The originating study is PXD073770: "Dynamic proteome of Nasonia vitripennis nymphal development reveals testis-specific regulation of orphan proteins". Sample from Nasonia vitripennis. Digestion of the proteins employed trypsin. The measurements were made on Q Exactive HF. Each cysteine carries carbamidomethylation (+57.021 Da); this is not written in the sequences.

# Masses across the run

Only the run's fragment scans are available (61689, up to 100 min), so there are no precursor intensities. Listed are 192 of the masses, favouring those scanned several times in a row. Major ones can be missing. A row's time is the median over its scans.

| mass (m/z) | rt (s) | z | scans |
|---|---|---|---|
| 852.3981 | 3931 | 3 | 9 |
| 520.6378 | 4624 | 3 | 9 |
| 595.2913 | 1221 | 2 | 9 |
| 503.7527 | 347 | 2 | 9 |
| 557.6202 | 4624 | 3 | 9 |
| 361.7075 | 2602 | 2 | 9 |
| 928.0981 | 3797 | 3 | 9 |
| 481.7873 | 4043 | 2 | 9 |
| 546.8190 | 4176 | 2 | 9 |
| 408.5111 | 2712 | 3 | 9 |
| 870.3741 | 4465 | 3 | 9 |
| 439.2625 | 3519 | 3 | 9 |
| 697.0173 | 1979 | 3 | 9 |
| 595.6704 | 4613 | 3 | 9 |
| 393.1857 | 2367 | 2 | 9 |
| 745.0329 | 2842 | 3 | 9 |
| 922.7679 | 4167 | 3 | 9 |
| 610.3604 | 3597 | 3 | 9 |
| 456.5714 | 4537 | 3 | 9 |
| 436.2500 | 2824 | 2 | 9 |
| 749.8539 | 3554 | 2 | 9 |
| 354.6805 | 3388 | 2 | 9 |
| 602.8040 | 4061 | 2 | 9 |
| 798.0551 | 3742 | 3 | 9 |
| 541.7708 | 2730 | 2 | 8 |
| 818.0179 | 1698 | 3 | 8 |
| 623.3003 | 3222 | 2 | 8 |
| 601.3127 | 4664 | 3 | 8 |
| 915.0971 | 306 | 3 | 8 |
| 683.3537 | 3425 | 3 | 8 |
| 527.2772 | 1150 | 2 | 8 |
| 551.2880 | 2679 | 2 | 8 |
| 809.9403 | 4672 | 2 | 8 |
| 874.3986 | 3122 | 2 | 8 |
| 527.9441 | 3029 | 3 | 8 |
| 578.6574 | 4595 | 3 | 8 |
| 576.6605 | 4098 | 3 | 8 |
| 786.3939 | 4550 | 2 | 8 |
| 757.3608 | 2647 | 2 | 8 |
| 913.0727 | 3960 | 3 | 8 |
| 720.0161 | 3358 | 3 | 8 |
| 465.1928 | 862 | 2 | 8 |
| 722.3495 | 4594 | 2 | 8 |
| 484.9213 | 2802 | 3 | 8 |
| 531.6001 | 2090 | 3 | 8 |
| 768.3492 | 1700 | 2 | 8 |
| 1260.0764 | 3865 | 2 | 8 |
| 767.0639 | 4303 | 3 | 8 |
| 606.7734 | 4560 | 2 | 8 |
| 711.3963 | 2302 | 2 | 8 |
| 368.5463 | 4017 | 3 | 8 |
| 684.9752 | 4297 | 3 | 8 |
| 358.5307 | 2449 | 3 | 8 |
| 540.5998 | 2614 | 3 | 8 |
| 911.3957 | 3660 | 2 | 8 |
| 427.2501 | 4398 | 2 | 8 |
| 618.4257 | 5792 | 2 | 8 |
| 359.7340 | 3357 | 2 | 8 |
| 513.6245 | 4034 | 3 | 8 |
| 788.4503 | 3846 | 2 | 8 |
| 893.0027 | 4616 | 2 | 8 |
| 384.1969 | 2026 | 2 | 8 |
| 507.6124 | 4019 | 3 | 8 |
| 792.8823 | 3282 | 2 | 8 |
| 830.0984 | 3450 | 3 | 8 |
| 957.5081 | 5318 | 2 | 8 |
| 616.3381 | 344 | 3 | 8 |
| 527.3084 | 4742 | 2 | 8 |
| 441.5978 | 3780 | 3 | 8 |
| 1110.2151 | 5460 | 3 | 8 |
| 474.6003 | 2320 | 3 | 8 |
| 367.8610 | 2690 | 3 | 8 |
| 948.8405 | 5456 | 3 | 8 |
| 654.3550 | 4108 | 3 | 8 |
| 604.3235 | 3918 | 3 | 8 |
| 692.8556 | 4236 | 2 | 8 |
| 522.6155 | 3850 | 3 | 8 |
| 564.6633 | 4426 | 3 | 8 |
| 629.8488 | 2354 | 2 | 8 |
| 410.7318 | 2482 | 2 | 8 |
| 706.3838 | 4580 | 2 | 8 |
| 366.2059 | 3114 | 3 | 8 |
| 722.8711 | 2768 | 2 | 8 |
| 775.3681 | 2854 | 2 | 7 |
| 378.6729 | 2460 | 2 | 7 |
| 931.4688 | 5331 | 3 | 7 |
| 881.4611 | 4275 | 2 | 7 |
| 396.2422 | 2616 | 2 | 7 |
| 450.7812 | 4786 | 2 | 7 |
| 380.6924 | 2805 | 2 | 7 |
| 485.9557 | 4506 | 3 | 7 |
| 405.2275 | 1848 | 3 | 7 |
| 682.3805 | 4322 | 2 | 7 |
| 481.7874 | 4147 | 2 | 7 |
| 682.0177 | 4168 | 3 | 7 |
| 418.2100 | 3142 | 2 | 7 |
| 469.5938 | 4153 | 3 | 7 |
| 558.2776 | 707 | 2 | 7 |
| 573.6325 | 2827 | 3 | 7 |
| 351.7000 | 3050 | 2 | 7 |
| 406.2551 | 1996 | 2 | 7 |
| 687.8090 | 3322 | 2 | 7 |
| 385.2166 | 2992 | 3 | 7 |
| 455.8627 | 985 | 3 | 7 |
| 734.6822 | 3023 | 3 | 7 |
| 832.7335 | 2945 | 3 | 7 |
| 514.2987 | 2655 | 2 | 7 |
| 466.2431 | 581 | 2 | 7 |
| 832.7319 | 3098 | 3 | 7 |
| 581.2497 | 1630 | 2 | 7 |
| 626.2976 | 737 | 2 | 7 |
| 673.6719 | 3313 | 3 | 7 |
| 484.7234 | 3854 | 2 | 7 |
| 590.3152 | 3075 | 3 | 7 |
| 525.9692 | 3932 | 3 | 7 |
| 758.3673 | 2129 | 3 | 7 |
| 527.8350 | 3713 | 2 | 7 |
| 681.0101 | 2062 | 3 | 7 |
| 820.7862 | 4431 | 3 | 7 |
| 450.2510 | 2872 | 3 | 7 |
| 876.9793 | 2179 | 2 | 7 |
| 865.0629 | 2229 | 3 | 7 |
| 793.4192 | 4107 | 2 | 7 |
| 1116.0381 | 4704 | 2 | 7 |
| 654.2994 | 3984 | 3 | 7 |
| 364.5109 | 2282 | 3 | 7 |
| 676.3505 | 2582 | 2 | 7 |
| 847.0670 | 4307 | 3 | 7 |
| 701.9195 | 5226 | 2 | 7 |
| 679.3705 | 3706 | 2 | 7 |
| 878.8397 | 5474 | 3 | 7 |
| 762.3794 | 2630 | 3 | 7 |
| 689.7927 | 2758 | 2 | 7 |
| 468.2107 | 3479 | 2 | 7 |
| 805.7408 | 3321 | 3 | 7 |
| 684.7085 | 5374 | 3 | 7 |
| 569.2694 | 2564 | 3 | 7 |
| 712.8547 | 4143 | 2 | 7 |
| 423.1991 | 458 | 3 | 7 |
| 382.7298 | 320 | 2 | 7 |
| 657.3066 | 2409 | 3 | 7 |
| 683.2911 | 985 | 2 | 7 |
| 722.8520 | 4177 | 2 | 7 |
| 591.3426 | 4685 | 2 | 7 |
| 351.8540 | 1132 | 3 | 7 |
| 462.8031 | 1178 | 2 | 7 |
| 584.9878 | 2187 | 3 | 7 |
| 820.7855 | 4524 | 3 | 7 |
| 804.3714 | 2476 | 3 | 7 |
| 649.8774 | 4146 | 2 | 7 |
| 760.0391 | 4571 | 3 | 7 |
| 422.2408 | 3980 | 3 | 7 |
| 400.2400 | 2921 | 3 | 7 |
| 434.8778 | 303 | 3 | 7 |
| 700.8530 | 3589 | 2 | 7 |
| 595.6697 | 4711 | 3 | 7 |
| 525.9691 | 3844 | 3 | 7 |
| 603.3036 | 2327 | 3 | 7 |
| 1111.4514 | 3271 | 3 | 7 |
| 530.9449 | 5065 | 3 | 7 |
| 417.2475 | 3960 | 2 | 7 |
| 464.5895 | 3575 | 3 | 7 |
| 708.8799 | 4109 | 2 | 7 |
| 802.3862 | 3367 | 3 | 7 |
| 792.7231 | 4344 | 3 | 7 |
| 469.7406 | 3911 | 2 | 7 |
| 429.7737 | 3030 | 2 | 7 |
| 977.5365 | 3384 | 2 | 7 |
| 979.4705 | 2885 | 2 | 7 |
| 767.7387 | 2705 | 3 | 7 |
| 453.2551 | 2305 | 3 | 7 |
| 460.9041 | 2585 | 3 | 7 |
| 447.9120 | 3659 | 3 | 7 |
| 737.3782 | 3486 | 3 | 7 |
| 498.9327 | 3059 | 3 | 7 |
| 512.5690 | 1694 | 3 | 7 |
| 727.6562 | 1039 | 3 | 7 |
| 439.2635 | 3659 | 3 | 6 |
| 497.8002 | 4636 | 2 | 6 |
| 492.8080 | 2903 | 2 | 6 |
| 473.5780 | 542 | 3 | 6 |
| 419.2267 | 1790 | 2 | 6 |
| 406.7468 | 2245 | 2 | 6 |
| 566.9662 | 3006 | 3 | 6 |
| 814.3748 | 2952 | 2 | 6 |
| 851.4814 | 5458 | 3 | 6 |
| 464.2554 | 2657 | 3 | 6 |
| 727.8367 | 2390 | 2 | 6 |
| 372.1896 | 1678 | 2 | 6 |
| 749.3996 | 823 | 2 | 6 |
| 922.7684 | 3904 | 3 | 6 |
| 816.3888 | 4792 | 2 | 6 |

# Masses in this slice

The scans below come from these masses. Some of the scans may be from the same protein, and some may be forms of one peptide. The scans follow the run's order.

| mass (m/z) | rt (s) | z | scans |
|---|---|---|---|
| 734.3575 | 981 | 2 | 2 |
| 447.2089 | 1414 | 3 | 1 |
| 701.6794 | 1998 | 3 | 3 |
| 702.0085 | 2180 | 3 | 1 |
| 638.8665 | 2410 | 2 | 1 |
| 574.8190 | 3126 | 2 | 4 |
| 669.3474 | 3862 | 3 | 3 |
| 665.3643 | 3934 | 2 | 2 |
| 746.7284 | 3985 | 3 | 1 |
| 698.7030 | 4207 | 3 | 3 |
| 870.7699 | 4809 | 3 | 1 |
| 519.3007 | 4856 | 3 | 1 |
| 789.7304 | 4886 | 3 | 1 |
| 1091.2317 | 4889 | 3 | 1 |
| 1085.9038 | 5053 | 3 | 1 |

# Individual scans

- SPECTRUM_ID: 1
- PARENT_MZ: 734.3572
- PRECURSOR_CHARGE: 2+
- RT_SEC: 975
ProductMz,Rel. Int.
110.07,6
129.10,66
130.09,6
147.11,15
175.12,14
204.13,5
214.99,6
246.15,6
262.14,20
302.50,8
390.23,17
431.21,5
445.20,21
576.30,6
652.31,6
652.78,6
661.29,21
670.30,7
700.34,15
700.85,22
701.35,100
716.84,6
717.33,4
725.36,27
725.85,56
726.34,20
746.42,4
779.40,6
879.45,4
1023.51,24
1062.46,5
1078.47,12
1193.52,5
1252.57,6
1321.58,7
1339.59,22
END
Annotation: 147.11: y1 +K | 262.14: y2 +D | 390.23: y3 +K | 879.45: y7 | 1023.51: y9 +GS | 1252.57: y11 +ND | 1339.59: y12 +S | 670.30: y12^2 | 445.20: b4 | 1078.47: b10 | 1321.58: b12 +KD | 661.29: b12^2 | 129.10: y1-H2O | 130.09: y1-NH3 | 652.31: b12-H2O^2 | 652.78: b12-NH3^2 | 725.36: parent-H2O^2 | 725.85: parent-NH3^2
What it could be:
  KSNDGSLNFDKDK (prob. 99%)
Protein: Dipeptidyl peptidase 3 (100117644, A0A7M7H393)

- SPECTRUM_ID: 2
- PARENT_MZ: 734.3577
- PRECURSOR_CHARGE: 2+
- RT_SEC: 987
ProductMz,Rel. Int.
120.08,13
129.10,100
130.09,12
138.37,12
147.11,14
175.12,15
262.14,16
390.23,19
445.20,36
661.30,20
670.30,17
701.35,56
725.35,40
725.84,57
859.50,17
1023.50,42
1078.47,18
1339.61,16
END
The same precursor as scan 1 and at about the same time. Recurring here: scan 1's b10, b12^2, y1, y2, y3, y9, y12 and y12^2.
Annotation: 147.11: y1 +K | 262.14: y2 +D | 390.23: y3 +K | 1023.50: y9 | 1339.61: y12 +SND | 670.30: y12^2 | 445.20: b4 | 1078.47: b10 | 661.30: b12^2 +KD | 129.10: y1-H2O | 130.09: y1-NH3 | 725.35: parent-H2O^2 | 725.84: parent-NH3^2 | 120.08: F immonium
What it could be:
  KSNDGSLNFDKDK (prob. 90%)
Protein: Dipeptidyl peptidase 3 (100117644, A0A7M7H393)

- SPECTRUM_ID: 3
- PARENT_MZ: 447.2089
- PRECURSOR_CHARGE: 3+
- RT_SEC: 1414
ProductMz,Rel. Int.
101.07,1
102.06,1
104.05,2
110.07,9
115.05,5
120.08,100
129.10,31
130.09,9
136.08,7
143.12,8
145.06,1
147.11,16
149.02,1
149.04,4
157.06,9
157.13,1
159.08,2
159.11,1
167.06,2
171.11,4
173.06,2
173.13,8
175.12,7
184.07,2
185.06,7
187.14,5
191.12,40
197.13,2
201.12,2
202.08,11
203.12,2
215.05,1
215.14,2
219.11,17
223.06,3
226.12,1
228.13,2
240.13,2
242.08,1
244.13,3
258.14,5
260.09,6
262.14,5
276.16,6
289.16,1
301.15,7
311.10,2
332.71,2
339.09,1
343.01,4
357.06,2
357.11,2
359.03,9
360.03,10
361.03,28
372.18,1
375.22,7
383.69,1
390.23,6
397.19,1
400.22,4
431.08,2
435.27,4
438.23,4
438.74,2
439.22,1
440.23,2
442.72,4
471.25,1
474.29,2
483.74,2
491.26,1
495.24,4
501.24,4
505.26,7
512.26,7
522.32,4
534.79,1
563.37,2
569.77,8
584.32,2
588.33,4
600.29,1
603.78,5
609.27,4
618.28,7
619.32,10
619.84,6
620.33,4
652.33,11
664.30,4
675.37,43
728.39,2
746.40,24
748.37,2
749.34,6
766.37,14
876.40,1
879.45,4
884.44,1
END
Relative to scan 1, the neutral mass is about 128.09 Da lighter. Shared peaks include scan 1's y1, y2, y3 and y7.
Annotation: 147.11: y1 +K | 262.14: y2 +D | 390.23: y3 +K | 505.26: y4 +D | 652.33: y5 +F | 766.37: y6 +N | 383.69: y6^2 | 879.45: y7 +L | 440.23: y7^2 | 483.74: y8^2 +S | 512.26: y9^2 +G | 569.77: y10^2 +D | 202.08: b2 +SN | 129.10: y1-H2O | 130.09: y1-NH3 | 244.13: y2-H2O | 749.34: y6-NH3 | 618.28: y11-NH3^2 | 184.07: b2-H2O | 185.06: b2-NH3 | 357.11: b4-NH3 | 240.13: int(GSL-H2O) | 242.08: int(DGS-H2O) | 258.14: int(GSL) | 260.09: int(DGS) | 120.08: F immonium
What it could be:
  SNDGSLNFDKDK (prob. 99%)
Protein: Dipeptidyl peptidase 3 (100117644, A0A7M7H393)

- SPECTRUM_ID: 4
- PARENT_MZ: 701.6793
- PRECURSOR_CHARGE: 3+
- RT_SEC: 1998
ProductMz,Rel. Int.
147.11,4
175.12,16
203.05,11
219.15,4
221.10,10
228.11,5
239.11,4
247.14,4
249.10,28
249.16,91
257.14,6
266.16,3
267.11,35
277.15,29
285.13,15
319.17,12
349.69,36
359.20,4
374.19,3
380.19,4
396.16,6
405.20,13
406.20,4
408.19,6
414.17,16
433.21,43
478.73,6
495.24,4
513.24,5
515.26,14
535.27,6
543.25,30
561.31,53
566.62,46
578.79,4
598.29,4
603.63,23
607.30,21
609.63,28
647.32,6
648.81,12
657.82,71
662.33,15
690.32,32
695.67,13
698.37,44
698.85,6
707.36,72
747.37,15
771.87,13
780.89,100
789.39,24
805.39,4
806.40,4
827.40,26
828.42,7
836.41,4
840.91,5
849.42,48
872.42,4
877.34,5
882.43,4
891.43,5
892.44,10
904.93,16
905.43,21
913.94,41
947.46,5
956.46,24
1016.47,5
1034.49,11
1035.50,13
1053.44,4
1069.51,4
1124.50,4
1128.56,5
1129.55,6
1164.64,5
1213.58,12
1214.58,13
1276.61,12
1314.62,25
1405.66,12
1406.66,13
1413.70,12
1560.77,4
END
Annotation: 175.12: y1 +R | 319.17: y3 +GS | 433.21: y4 +N | 561.31: y5 +K | 698.37: y6 +H | 349.69: y6^2 | 827.40: y7 +E | 956.46: y8 +E | 478.73: y8^2 | 535.27: y9^2 +L | 578.79: y10^2 +S | 1213.58: y11 +G | 607.30: y11^2 | 657.82: y12^2 +T | 1413.70: y13 +V | 707.36: y13^2 | 1560.77: y14 +F | 780.89: y14^2 | 849.42: y15^2 +H | 566.62: y15^3 | 913.94: y16^2 +E | 609.63: y16^3 | 647.32: y17^3 +I | 277.15: b2 +YI | 406.20: b3 +E | 543.25: b4 +H | 690.32: b5 +F | 789.39: b6 +V | 947.46: b8 +TG | 1034.49: b9 +S | 1276.61: b11 +LE | 1405.66: b12 +E | 405.20: y7-H2O^2 | 648.81: y12-H2O^2 | 698.85: y13-NH3^2 | 840.91: y15-NH3^2 | 904.93: y16-H2O^2 | 905.43: y16-NH3^2 | 872.42: b7-H2O | 1016.47: b9-H2O | 249.16: a2 | 515.26: a4 | 662.33: a5 | 695.67: parent-H2O^3 | 219.15: int(FV-CO) | 239.11: int(EH-CO) | 247.14: int(FV) | 249.10: int(EH-H2O) | 257.14: int(HF-CO) | 266.16: int(HK) | 267.11: int(EH) | 285.13: int(HF) | 396.16: int(EHF-H2O) | 414.17: int(EHF) | 513.24: int(EHFV) | 1035.50: b9 13C | 1214.58: y11 13C | 1406.66: b12 13C
What it could be:
  YIEHFVTGSLEEHKNGSR (prob. 99%)
Protein: Dipeptidyl peptidase 3 (100117644, A0A7M7H393)

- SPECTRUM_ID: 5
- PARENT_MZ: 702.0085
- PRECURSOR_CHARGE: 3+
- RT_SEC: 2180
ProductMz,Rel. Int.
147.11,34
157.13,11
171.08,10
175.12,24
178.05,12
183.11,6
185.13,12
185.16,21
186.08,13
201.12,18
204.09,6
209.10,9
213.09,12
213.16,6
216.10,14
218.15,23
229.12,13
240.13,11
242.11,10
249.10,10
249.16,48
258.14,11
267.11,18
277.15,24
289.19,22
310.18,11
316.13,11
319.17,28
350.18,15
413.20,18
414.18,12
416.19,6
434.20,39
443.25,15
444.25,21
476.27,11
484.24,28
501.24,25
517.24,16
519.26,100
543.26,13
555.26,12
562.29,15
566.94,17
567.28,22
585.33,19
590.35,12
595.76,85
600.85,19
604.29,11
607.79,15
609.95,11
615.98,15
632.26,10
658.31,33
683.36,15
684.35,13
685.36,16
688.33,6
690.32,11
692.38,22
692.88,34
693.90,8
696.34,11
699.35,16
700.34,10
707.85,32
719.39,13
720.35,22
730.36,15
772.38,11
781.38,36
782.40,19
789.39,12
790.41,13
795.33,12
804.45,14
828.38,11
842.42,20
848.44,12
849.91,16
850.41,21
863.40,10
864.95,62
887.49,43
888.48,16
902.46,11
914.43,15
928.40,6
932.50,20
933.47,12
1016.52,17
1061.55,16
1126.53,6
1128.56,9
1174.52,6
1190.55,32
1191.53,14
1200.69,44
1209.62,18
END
Compared with scan 4, this peptide measures about 0.99 Da heavier. Recurring here: scan 4's b2, b4, b5, b6, y1 and y3. Shifted by that mass, divided by the ion's charge: that scan's y4 to 434.20, y5 to 562.29, y6 to 699.35, y6^2 to 350.18, y7 to 828.38.
Annotation: 175.12: y1 +R | 319.17: y3 +GS | 434.20: y4 +N(deam) | 562.29: y5 +K | 699.35: y6 +H | 350.18: y6^2 | 828.38: y7 +E | 607.79: y11^2 | 658.31: y12^2 +T | 707.85: y13^2 +V | 781.38: y14^2 +F | 849.91: y15^2 +H | 566.94: y15^3 | 914.43: y16^2 +E | 609.95: y16^3 | 277.15: b2 +YI | 543.26: b4 +EH | 690.32: b5 +F | 789.39: b6 +V | 416.19: y4-H2O | 772.38: y14-H2O^2 | 249.16: a2 | 696.34: parent-NH3^3 | 240.13: int(VTG-H2O) | 258.14: int(VTG) | 414.18: int(EHF) | 567.28: y15^3 13C | 850.41: y15^2 13C
What it could be:
  YIEHFVTGSLEEHKN(deam)GSR (prob. 99%)
Protein: Dipeptidyl peptidase 3 (100117644, A0A7M7H393)

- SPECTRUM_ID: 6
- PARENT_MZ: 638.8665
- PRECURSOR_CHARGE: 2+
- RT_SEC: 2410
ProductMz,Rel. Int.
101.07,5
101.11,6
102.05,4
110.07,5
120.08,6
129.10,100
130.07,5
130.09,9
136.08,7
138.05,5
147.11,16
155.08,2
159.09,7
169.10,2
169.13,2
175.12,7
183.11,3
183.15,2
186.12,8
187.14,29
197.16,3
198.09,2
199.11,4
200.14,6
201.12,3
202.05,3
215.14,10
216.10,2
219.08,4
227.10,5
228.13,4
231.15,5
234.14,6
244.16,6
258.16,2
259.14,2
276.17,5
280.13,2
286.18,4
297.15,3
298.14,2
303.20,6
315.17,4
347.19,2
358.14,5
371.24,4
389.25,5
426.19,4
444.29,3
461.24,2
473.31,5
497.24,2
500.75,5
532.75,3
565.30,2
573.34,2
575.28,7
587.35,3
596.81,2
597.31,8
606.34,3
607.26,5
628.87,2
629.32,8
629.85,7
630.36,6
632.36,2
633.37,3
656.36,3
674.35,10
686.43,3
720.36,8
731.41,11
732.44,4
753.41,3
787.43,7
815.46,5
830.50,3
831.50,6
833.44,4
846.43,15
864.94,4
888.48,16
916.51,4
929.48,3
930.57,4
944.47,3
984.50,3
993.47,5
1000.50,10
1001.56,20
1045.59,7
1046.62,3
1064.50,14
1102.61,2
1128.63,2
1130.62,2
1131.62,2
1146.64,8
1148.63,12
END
Annotation: 147.11: y1 +K | 347.19: y3 +AE | 461.24: y4 +N | 575.28: y5 +N | 674.35: y6 +V | 787.43: y7 +L | 888.48: y8 +T | 1148.63: y10 +FL | 276.17: b2 +KF | 389.25: b3 +L | 1130.62: b10 | 129.10: y1-H2O | 130.09: y1-NH3 | 258.16: b2-H2O | 259.14: b2-NH3 | 371.24: b3-H2O | 101.11: a1 | 630.36: parent-NH3^2 | 102.05: E immonium | 120.08: F immonium | 1131.62: b10 13C
What it could be:
  KFLTLVNNAEK (prob. 99%)
Protein: Dipeptidyl peptidase 3 (100117644, A0A7M7H393)

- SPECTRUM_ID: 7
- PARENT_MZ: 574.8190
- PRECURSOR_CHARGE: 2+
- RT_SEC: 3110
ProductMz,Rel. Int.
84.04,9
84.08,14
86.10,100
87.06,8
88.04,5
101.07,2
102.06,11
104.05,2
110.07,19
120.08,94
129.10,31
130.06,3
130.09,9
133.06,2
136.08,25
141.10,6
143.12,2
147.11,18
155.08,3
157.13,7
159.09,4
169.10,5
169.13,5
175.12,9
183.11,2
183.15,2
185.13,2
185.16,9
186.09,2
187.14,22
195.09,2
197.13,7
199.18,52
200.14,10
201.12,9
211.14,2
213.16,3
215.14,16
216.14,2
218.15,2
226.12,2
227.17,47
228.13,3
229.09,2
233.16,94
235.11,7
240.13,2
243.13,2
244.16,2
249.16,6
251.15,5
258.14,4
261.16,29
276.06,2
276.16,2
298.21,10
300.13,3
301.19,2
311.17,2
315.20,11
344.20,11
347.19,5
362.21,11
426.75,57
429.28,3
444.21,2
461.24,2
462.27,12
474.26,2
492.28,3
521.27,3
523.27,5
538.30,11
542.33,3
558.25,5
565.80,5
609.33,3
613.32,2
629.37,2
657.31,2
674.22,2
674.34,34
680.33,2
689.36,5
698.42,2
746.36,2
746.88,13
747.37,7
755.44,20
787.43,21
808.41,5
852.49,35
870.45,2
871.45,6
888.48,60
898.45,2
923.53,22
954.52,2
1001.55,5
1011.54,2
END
Compared with scan 6, this peptide measures about 128.10 Da lighter. Shared peaks include scan 6's y1, y3, y4, y6, y7 and y8. Shifted by that mass: that scan's b3 to 261.16 (b2 here).
Annotation: 147.11: y1 +K | 276.16: y2 +E | 347.19: y3 +A | 461.24: y4 +N | 674.34: y6 +VN | 787.43: y7 +L | 888.48: y8 +T | 1001.55: y9 +L | 261.16: b2 +FL | 362.21: b3 +T | 129.10: y1-H2O | 130.09: y1-NH3 | 258.14: y2-H2O | 558.25: y5-NH3 | 657.31: y6-NH3 | 871.45: y8-NH3 | 492.28: y9-H2O^2 | 344.20: b3-H2O | 233.16: a2 | 185.16: int(LV-CO) | 186.09: int(NA) | 187.14: int(LT-CO) | 197.13: int(LT-H2O) | 213.16: int(LV) | 215.14: int(LT) | 229.09: int(NN) | 300.13: int(NNA) | 84.04: E-H2O immonium | 84.08: K-NH3 immonium | 86.10: L/I immonium | 87.06: N immonium | 102.06: E immonium | 120.08: F immonium
What it could be:
  FLTLVNNAEK (prob. 99%)
Protein: Dipeptidyl peptidase 3 (100117644, A0A7M7H393)
Likely co-fragmented peptide: IIAPGGVNLPAK, charge 2, m/z 575.35; its peaks: 218.15: y2 | 227.17: b2 | 298.21: b3 | 315.20: y3 | 542.33: y5 | 698.42: y7 | 755.44: y8 | 852.49: y9 | 923.53: y10

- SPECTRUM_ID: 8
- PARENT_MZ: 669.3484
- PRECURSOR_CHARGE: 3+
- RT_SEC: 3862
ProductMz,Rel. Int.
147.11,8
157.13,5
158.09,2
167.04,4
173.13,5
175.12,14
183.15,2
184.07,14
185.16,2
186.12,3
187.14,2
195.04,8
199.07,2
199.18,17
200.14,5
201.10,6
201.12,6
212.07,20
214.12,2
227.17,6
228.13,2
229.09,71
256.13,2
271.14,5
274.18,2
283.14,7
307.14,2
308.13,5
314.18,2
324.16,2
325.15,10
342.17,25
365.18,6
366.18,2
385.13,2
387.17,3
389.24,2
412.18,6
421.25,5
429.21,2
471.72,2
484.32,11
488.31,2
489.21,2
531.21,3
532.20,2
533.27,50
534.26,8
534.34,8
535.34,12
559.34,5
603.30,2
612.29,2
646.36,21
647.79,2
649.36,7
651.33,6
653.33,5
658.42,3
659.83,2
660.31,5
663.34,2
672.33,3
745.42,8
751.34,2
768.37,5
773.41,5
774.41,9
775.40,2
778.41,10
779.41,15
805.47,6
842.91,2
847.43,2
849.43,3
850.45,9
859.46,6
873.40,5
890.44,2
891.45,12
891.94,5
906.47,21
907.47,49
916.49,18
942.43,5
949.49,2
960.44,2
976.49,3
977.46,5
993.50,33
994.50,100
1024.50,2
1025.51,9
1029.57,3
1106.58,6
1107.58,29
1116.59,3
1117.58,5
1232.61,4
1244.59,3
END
Annotation: 147.11: y1 +K | 365.18: y3 +SM | 533.27: y5 +PA | 646.36: y6 +I | 745.42: y7 +V | 859.46: y8 +N | 916.49: y9 +G | 1029.57: y10 +L | 1116.59: y11 +S | 890.44: b8 | 977.46: b9 +S | 199.07: b2-NH3 | 385.13: b4-NH3 | 531.21: b5-H2O | 532.20: b5-NH3 | 873.40: b8-NH3 | 960.44: b9-NH3 | 1244.59: b12-NH3 | 672.33: b13-NH3^2 | 663.34: parent-H2O^3
What it could be:
  QSEGFKNVSLGNVIPASMK (prob. 99%)
Protein: Dipeptidyl peptidase 3 (100117644, A0A7M7H393)
Likely co-fragmented peptide: NNLSGAEDLFVR, charge 2, m/z 667.84; its peaks: 175.12: y1 | 229.09: b2 | 274.18: y2 | 342.17: b3 | 421.25: y3 | 429.21: b4 | 534.34: y4 | 649.36: y5 | 778.41: y6 | 906.47: y8 | 993.50: y9 | 1106.58: y10

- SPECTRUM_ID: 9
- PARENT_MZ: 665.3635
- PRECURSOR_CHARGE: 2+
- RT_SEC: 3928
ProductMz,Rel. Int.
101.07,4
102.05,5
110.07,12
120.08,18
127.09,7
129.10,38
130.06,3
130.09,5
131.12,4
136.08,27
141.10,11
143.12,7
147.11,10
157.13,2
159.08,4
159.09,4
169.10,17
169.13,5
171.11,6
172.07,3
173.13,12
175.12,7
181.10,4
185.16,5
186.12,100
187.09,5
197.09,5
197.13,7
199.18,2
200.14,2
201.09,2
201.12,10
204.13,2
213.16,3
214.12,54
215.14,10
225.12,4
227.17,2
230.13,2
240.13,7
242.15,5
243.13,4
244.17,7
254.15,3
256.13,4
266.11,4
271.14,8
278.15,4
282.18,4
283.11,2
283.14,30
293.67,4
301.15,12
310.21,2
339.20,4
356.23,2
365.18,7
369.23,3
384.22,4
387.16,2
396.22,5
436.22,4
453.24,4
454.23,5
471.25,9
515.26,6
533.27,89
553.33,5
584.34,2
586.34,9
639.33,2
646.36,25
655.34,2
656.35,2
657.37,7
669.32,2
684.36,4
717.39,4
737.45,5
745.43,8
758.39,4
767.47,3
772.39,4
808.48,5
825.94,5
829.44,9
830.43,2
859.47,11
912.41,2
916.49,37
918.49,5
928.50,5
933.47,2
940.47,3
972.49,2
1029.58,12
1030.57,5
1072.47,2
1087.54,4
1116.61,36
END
Against scan 8, this peptide measures about 676.31 Da lighter. Shared peaks include scan 8's y3, y5, y6, y7, y8, y9, y10 and y11. Shifted by that mass: that scan's b9 to 301.15 (b3 here).
Annotation: 147.11: y1 +K | 278.15: y2 +M | 365.18: y3 +S | 436.22: y4 +A | 533.27: y5 +P | 646.36: y6 +I | 745.43: y7 +V | 859.47: y8 +N | 916.49: y9 +G | 1029.58: y10 +L | 1116.61: y11 +S | 214.12: b2 +NV | 301.15: b3 +S | 471.25: b5 +LG | 684.36: b7 +NV | 129.10: y1-H2O | 130.09: y1-NH3 | 515.26: y5-H2O | 197.09: b2-NH3 | 283.14: b3-H2O | 396.22: b4-H2O | 453.24: b5-H2O | 454.23: b5-NH3 | 186.12: a2 | 656.35: parent-H2O^2 | 141.10: int(PA-CO) | 143.12: int(LG-CO) | 159.08: int(AS) | 169.10: int(PA) | 171.11: int(LG) | 172.07: int(GN) | 173.13: int(SL-CO) | 185.16: int(VI-CO) | 201.12: int(SL) | 213.16: int(VI) | 256.13: int(PAS) | 271.14: int(GNV) | 282.18: int(IPA) | 310.21: int(VIP) | 384.22: int(LGNV)
What it could be:
  NVSLGNVIPASMK (prob. 99%)
Protein: Dipeptidyl peptidase 3 (100117644, A0A7M7H393)

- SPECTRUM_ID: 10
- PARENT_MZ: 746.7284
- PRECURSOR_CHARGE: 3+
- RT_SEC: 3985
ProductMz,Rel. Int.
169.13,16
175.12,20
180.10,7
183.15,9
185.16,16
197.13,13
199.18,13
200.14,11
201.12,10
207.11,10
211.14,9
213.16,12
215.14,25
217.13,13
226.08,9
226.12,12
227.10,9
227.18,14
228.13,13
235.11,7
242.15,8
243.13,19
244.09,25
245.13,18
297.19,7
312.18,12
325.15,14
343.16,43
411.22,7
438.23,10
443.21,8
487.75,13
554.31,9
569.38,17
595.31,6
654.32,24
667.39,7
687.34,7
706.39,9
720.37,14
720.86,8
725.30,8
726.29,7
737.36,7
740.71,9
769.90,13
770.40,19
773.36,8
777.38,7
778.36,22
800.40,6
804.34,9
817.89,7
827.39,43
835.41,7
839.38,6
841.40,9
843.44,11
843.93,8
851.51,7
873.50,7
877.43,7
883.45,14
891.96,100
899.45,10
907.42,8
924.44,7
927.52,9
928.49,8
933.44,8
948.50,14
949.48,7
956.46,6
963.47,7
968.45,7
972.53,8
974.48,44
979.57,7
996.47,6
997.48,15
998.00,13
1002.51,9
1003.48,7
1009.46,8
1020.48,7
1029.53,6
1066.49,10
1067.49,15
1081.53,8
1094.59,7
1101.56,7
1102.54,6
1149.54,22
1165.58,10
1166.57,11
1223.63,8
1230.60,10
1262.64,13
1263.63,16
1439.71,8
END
Annotation: 175.12: y1 +R | 312.18: y2 +H | 554.31: y4 +NK | 667.39: y5 +L | 851.51: y7 +AL | 979.57: y8 +Q | 1094.59: y9 +D | 1223.63: y10 +E | 1439.71: y12 +SE | 720.37: y12^2 | 769.90: y13^2 +V | 843.44: y14^2 +F | 891.96: y15^2 +P | 948.50: y16^2 +I | 244.09: b2 +QD | 343.16: b3 +V | 883.45: y15-NH3^2 | 226.08: b2-H2O | 325.15: b3-H2O | 438.23: b4-H2O | 997.48: b9-H2O | 740.71: parent-H2O^3 | 770.40: y13^2 13C
What it could be:
  QDVIPFVSEEDQALLNKHR (prob. 90%)
Protein: Dipeptidyl peptidase 3 (100117644, A0A7M7H393)

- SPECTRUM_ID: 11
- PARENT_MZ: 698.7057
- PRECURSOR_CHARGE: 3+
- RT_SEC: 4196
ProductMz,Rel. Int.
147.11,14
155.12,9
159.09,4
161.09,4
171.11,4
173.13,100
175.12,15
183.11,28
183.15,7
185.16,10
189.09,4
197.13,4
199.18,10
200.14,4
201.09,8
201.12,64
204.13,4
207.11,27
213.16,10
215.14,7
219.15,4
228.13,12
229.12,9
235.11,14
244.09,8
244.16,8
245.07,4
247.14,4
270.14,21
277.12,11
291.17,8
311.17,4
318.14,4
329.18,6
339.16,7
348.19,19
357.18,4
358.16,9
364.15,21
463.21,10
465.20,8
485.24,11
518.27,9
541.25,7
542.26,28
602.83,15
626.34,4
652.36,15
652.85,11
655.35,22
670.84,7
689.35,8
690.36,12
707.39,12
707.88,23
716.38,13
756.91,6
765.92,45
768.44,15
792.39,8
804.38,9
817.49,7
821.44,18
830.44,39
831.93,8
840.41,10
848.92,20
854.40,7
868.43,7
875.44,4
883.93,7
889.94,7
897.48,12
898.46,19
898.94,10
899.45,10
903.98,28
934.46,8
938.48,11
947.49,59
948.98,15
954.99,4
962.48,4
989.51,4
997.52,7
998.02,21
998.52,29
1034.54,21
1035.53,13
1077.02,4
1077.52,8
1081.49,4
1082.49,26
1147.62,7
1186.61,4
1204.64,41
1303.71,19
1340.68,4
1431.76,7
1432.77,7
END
Annotation: 147.11: y1 +K | 204.13: y2 +G | 291.17: y3 +S | 348.19: y4 +G | 485.24: y5 +H | 542.26: y6 +G | 655.35: y7 +L | 768.44: y8 +L | 897.48: y9 +E | 1034.54: y10 +H | 1147.62: y11 +L | 1204.64: y12 +G | 602.83: y12^2 | 1303.71: y13 +V | 652.36: y13^2 | 1431.76: y14 +Q | 716.38: y14^2 | 765.92: y15^2 +V | 830.44: y16^2 +E | 903.98: y17^2 +F | 998.02: y19^2 +TS | 201.12: b2 +VT | 947.49: b9 | 1186.61: y12-H2O | 707.39: y14-H2O^2 | 707.88: y14-NH3^2 | 756.91: y15-H2O^2 | 821.44: y16-H2O^2 | 938.48: y18-H2O^2 | 989.51: y19-NH3^2 | 183.11: b2-H2O | 270.14: b3-H2O | 173.13: a2 | 161.09: int(TS-CO) | 171.11: int(GL) | 189.09: int(TS) | 200.14: int(VQ-CO) | 207.11: int(SF-CO) | 228.13: int(VQ) | 229.12: int(EV) | 235.11: int(SF) | 277.12: int(FE) | 339.16: int(EVQ-H2O) | 357.18: int(EVQ) | 364.15: int(SFE) | 465.20: int(TSFE) | 998.52: y19^2 13C | 1432.77: y14 13C
What it could be:
  VTSFEVQVGLHELLGHGSGK (prob. 99%)
Protein: Dipeptidyl peptidase 3 (100117644, A0A7M7H393)

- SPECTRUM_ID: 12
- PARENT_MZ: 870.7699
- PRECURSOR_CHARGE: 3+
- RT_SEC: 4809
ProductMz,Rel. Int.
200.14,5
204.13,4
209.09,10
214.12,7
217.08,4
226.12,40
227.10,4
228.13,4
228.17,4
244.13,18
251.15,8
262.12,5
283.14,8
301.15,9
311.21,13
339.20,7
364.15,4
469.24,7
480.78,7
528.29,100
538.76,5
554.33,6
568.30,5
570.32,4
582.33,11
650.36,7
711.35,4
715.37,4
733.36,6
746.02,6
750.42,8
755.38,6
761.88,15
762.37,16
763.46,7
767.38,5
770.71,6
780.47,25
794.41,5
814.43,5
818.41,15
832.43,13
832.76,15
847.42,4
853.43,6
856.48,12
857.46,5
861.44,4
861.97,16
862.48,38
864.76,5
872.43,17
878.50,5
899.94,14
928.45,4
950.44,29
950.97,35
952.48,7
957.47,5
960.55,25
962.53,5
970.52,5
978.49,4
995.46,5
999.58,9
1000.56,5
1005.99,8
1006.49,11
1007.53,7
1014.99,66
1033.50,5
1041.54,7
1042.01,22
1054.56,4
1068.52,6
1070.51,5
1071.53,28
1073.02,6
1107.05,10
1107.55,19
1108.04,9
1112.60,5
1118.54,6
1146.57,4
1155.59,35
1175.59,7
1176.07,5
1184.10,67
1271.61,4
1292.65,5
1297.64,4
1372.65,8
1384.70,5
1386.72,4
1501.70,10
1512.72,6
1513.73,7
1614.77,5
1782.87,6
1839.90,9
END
Annotation: 528.29: y5 | 538.76: y9^2 | 733.36: y12^2 +FIE | 761.88: y13^2 +G | 818.41: y14^2 +I | 899.94: y15^2 +Y | 1014.99: y17^2 +ET | 1071.53: y18^2 +I | 1107.05: y19^2 +A | 1155.59: y20^2 +P | 1184.10: y21^2 +G | 244.13: b2 +DK | 301.15: b3 +G | 469.24: b5 +PA | 582.33: b6 +I | 1292.65: b12 | 1042.01: b18^2 | 1005.99: y17-H2O^2 | 1146.57: y20-H2O^2 | 1175.59: y21-NH3^2 | 226.12: b2-H2O | 227.10: b2-NH3 | 283.14: b3-H2O | 794.41: b8-H2O | 957.47: b9-H2O | 1033.50: b18-NH3^2 | 554.33: a6 | 864.76: parent-H2O^3 | 339.20: int(GPAI) | 762.37: y13^2 13C | 1006.49: y17-H2O^2 13C | 1107.55: y19^2 13C
What it could be:
  DKGPAIETYIGFIENYRDPAGQR (prob. 99%)
Protein: Dipeptidyl peptidase 3 (100117644, A0A7M7H393)

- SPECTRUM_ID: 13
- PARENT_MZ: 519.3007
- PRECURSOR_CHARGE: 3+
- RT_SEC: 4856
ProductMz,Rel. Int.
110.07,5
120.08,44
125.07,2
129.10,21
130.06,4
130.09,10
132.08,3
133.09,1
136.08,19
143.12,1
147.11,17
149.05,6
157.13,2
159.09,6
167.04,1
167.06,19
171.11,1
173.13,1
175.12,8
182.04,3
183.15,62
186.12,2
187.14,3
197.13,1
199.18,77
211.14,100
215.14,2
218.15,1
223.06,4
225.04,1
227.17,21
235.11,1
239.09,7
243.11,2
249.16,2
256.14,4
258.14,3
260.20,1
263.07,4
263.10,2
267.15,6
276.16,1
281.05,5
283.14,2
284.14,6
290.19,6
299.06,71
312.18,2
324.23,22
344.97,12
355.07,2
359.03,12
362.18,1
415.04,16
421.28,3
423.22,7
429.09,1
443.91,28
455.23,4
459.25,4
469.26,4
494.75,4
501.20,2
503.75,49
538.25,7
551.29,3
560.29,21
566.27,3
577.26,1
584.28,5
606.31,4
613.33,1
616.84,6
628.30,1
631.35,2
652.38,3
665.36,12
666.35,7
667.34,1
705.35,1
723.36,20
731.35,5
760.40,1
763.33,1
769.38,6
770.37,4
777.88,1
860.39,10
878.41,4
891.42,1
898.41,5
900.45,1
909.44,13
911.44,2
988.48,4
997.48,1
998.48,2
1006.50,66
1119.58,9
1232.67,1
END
Annotation: 147.11: y1 +K | 423.22: y3 +FE | 538.25: y4 +D | 723.36: y6 +GK | 362.18: y6^2 | 909.44: y7 +W | 455.23: y7^2 | 1006.50: y8 +P | 503.75: y8^2 | 1119.58: y9 +L | 560.29: y9^2 | 1232.67: y10 +L | 616.84: y10^2 | 665.36: y11^2 +P | 443.91: y11^3 | 227.17: b2 +LL | 324.23: b3 +P | 129.10: y1-H2O | 130.09: y1-NH3 | 258.14: y2-H2O | 705.35: y6-H2O | 988.48: y8-H2O | 494.75: y8-H2O^2 | 551.29: y9-H2O^2 | 199.18: a2 | 183.15: int(LP-CO) | 186.12: int(GK) | 211.14: int(LP) | 235.11: int(DF-CO) | 256.14: int(PW-CO) | 263.10: int(DF) | 284.14: int(PW) | 421.28: int(PLLP) | 469.26: int(PWGK) | 584.28: int(PWGKD) | 731.35: int(PWGKDF) | 120.08: F immonium | 159.09: W immonium
What it could be:
  LLPLLPWGKDFEK (prob. 99%)
Protein: Dipeptidyl peptidase 3 (100117644, A0A7M7H393)

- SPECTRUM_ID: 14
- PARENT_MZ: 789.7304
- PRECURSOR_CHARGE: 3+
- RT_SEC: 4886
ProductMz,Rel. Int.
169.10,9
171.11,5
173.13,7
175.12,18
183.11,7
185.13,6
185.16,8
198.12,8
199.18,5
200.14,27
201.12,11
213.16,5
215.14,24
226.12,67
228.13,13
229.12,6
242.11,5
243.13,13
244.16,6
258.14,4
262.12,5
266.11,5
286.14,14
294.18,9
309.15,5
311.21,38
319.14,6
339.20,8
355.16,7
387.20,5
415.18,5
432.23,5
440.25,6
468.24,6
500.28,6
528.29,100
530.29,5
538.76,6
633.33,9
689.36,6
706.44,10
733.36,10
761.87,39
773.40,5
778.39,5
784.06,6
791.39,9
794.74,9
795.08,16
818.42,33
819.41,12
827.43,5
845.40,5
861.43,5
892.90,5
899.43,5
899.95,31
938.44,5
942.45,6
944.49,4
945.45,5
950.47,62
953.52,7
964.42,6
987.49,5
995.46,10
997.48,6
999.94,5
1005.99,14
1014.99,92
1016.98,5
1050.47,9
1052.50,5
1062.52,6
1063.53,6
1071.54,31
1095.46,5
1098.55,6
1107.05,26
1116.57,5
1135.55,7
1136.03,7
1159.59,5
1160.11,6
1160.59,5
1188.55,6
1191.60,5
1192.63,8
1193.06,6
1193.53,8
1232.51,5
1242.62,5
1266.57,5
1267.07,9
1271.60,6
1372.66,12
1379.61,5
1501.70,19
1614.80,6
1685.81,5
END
Against scan 12, the neutral mass is about 243.12 Da lighter. Recurring here: scan 12's y9^2, y12^2, y13^2, y14^2, y15^2, y17^2, y18^2 and y19^2. Moved by the same mass: that scan's b5 to 226.12 (b3 here), b6 to 339.20 (b4 here).
Annotation: 175.12: y1 +R | 528.29: y5 | 538.76: y9^2 | 733.36: y12^2 +FIE | 761.87: y13^2 +G | 818.42: y14^2 +I | 899.95: y15^2 +Y | 950.47: y16^2 +T | 1014.99: y17^2 +E | 1071.54: y18^2 +I | 1107.05: y19^2 +A | 226.12: b3 +GPA | 339.20: b4 +I | 468.24: b5 +E | 945.45: y8-NH3 | 1005.99: y17-H2O^2 | 1098.55: y19-NH3^2 | 827.43: b8-H2O | 198.12: a3 | 311.21: a4 | 440.25: a5 | 784.06: parent-NH3^3 | 169.10: int(PA) | 171.11: int(IG) | 185.13: int(AI) | 215.14: int(IE-CO) | 243.13: int(IE)
What it could be:
  GPAIETYIGFIENYRDPAGQR (prob. 99%)
Protein: Dipeptidyl peptidase 3 (100117644, A0A7M7H393)

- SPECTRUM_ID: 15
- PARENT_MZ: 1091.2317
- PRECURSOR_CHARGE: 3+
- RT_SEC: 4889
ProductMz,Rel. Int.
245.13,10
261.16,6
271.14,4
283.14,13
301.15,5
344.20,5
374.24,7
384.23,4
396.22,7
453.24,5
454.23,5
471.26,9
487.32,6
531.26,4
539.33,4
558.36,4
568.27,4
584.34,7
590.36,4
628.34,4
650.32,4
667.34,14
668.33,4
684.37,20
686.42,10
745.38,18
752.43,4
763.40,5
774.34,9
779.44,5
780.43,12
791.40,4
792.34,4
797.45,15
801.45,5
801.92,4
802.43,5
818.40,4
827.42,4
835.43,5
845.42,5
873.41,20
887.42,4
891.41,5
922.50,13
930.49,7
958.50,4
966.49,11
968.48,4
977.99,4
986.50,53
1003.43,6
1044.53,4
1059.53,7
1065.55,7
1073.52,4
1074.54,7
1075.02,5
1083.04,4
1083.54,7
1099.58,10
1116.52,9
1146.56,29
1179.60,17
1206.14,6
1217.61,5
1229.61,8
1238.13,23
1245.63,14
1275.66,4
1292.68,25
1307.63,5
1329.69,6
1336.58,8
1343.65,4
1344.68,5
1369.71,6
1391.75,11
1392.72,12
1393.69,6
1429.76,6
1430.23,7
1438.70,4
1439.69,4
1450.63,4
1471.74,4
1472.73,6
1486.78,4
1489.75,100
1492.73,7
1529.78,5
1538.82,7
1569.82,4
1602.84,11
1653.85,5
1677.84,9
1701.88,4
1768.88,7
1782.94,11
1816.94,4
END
Against scan 9, this peptide measures about 1941.96 Da heavier. The peaks in common include that scan's b3, b5 and b7.
Annotation: 261.16: y2 +NK | 374.24: y3 +L | 487.32: y4 +L | 558.36: y5 +A | 686.42: y6 +Q | 801.45: y7 +D | 930.49: y8 +E | 1059.53: y9 +E | 1146.56: y10 +S | 1245.63: y11 +V | 1489.75: y13 +PF | 745.38: y13^2 | 1602.84: y14 +I | 801.92: y14^2 | 1816.94: y16 +DV | 1238.13: y22^2 | 1529.78: y28^2 | 301.15: b3 +NVS | 471.26: b5 +LG | 684.37: b7 +NV | 797.45: b8 +I | 835.43: b16^2 | 1782.94: b17 +I | 1471.74: y13-H2O | 1472.73: y13-NH3 | 1229.61: y22-NH3^2 | 283.14: b3-H2O | 396.22: b4-H2O | 453.24: b5-H2O | 454.23: b5-NH3 | 568.27: b6-NH3 | 667.34: b7-NH3 | 779.44: b8-H2O | 780.43: b8-NH3 | 245.13: int(PF) | 271.14: int(GNV) | 344.20: int(PFV) | 531.26: int(PASM(ox)K)
What it could be:
  NVSLGNVIPASM(ox)KQDVIPFVSEEDQALLNK (prob. 99%)
Protein: Dipeptidyl peptidase 3 (100117644, A0A7M7H393)
Likely co-fragmented peptide: LDSVDDFVLNVNFDSDKLK, charge 2, m/z 1092.05; its peaks: 792.34: b7 | 891.41: b8 | 966.49: y8 | 1065.55: y9 | 1179.60: y10 | 1217.61: b11 | 1292.68: y11 | 1391.75: y12 | 1538.82: y13 | 1653.85: y14 | 1768.88: y15

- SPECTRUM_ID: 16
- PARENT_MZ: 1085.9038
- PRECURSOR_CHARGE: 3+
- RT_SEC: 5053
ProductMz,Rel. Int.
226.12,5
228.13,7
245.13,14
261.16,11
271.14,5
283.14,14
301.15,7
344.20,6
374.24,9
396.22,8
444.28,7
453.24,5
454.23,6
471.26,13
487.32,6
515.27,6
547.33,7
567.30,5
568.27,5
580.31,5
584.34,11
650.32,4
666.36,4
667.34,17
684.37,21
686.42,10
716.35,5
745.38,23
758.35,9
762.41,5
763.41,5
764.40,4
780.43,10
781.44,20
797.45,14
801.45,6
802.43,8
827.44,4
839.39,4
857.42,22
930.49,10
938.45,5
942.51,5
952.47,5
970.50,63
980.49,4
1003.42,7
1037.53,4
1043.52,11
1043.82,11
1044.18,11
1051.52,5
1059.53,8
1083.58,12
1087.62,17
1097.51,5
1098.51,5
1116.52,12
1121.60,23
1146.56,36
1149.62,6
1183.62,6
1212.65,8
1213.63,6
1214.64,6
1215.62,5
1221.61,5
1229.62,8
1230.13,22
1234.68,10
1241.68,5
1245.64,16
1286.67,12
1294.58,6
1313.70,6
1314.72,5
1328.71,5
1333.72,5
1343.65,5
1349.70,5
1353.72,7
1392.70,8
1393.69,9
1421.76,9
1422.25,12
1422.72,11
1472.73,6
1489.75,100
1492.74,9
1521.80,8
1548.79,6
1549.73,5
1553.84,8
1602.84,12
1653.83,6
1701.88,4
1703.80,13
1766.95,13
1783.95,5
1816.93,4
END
Compared with scan 15, this peptide measures about 15.98 Da lighter. The peaks in common include scan 15's y8, y9, y10, y11, y13, y13^2, y14 and y16. Moved by the same mass, divided by the ion's charge: scan 15's b16^2 to 827.44, b17 to 1766.95, y22^2 to 1230.13, y28^2 to 1521.80.
Annotation: 261.16: y2 +NK | 374.24: y3 +L | 487.32: y4 +L | 686.42: y6 +QA | 801.45: y7 +D | 930.49: y8 +E | 1059.53: y9 +E | 1146.56: y10 +S | 1245.64: y11 +V | 1392.70: y12 +F | 1489.75: y13 +P | 745.38: y13^2 | 1602.84: y14 +I | 1816.93: y16 +DV | 1230.13: y22^2 | 1286.67: y23^2 +I | 1521.80: y28^2 | 301.15: b3 +NVS | 471.26: b5 +LG | 684.37: b7 +NV | 797.45: b8 +I | 1183.62: b12 | 827.44: b16^2 | 1766.95: b17 +I | 1472.73: y13-NH3 | 1221.61: y22-NH3^2 | 283.14: b3-H2O | 396.22: b4-H2O | 453.24: b5-H2O | 454.23: b5-NH3 | 568.27: b6-NH3 | 666.36: b7-H2O | 667.34: b7-NH3 | 780.43: b8-NH3 | 228.13: int(LN) | 245.13: int(PF) | 271.14: int(GNV) | 344.20: int(PFV) | 515.27: int(PASMK)
What it could be:
  NVSLGNVIPASMKQDVIPFVSEEDQALLNK (prob. 99%)
Protein: Dipeptidyl peptidase 3 (100117644, A0A7M7H393)

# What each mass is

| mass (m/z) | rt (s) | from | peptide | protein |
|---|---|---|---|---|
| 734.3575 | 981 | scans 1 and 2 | KSNDGSLNFDKDK | Dipeptidyl peptidase 3 (A0A7M7H393) |
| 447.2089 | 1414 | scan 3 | SNDGSLNFDKDK | Dipeptidyl peptidase 3 (A0A7M7H393) |
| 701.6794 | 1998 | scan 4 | YIEHFVTGSLEEHKNGSR | Dipeptidyl peptidase 3 (A0A7M7H393) |
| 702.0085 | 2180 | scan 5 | YIEHFVTGSLEEHKN(deam)GSR | Dipeptidyl peptidase 3 (A0A7M7H393) |
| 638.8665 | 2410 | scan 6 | KFLTLVNNAEK | Dipeptidyl peptidase 3 (A0A7M7H393) |
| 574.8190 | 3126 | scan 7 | FLTLVNNAEK | Dipeptidyl peptidase 3 (A0A7M7H393) |
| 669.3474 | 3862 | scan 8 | QSEGFKNVSLGNVIPASMK | Dipeptidyl peptidase 3 (A0A7M7H393) |
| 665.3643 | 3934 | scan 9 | NVSLGNVIPASMK | Dipeptidyl peptidase 3 (A0A7M7H393) |
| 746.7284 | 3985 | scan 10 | QDVIPFVSEEDQALLNKHR | Dipeptidyl peptidase 3 (A0A7M7H393) |
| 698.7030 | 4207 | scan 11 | VTSFEVQVGLHELLGHGSGK | Dipeptidyl peptidase 3 (A0A7M7H393) |
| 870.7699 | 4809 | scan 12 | DKGPAIETYIGFIENYRDPAGQR | Dipeptidyl peptidase 3 (A0A7M7H393) |
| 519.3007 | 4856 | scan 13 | LLPLLPWGKDFEK | Dipeptidyl peptidase 3 (A0A7M7H393) |
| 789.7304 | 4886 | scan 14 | GPAIETYIGFIENYRDPAGQR | Dipeptidyl peptidase 3 (A0A7M7H393) |
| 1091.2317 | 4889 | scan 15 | NVSLGNVIPASM(ox)KQDVIPFVSEEDQALLNK | Dipeptidyl peptidase 3 (A0A7M7H393) |
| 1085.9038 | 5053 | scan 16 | NVSLGNVIPASMKQDVIPFVSEEDQALLNK | Dipeptidyl peptidase 3 (A0A7M7H393) |

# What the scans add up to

- Scans 1, 2, 3, 4, 5, 6, 7, 8, 9, 10, 11, 12, 13, 14, 15 and 16: 13 peptides of Dipeptidyl peptidase 3 (100117644, A0A7M7H393). These scans cover residues 334-351, 356-378, 395-418, 453-510 and 514-526 of its 781 residues.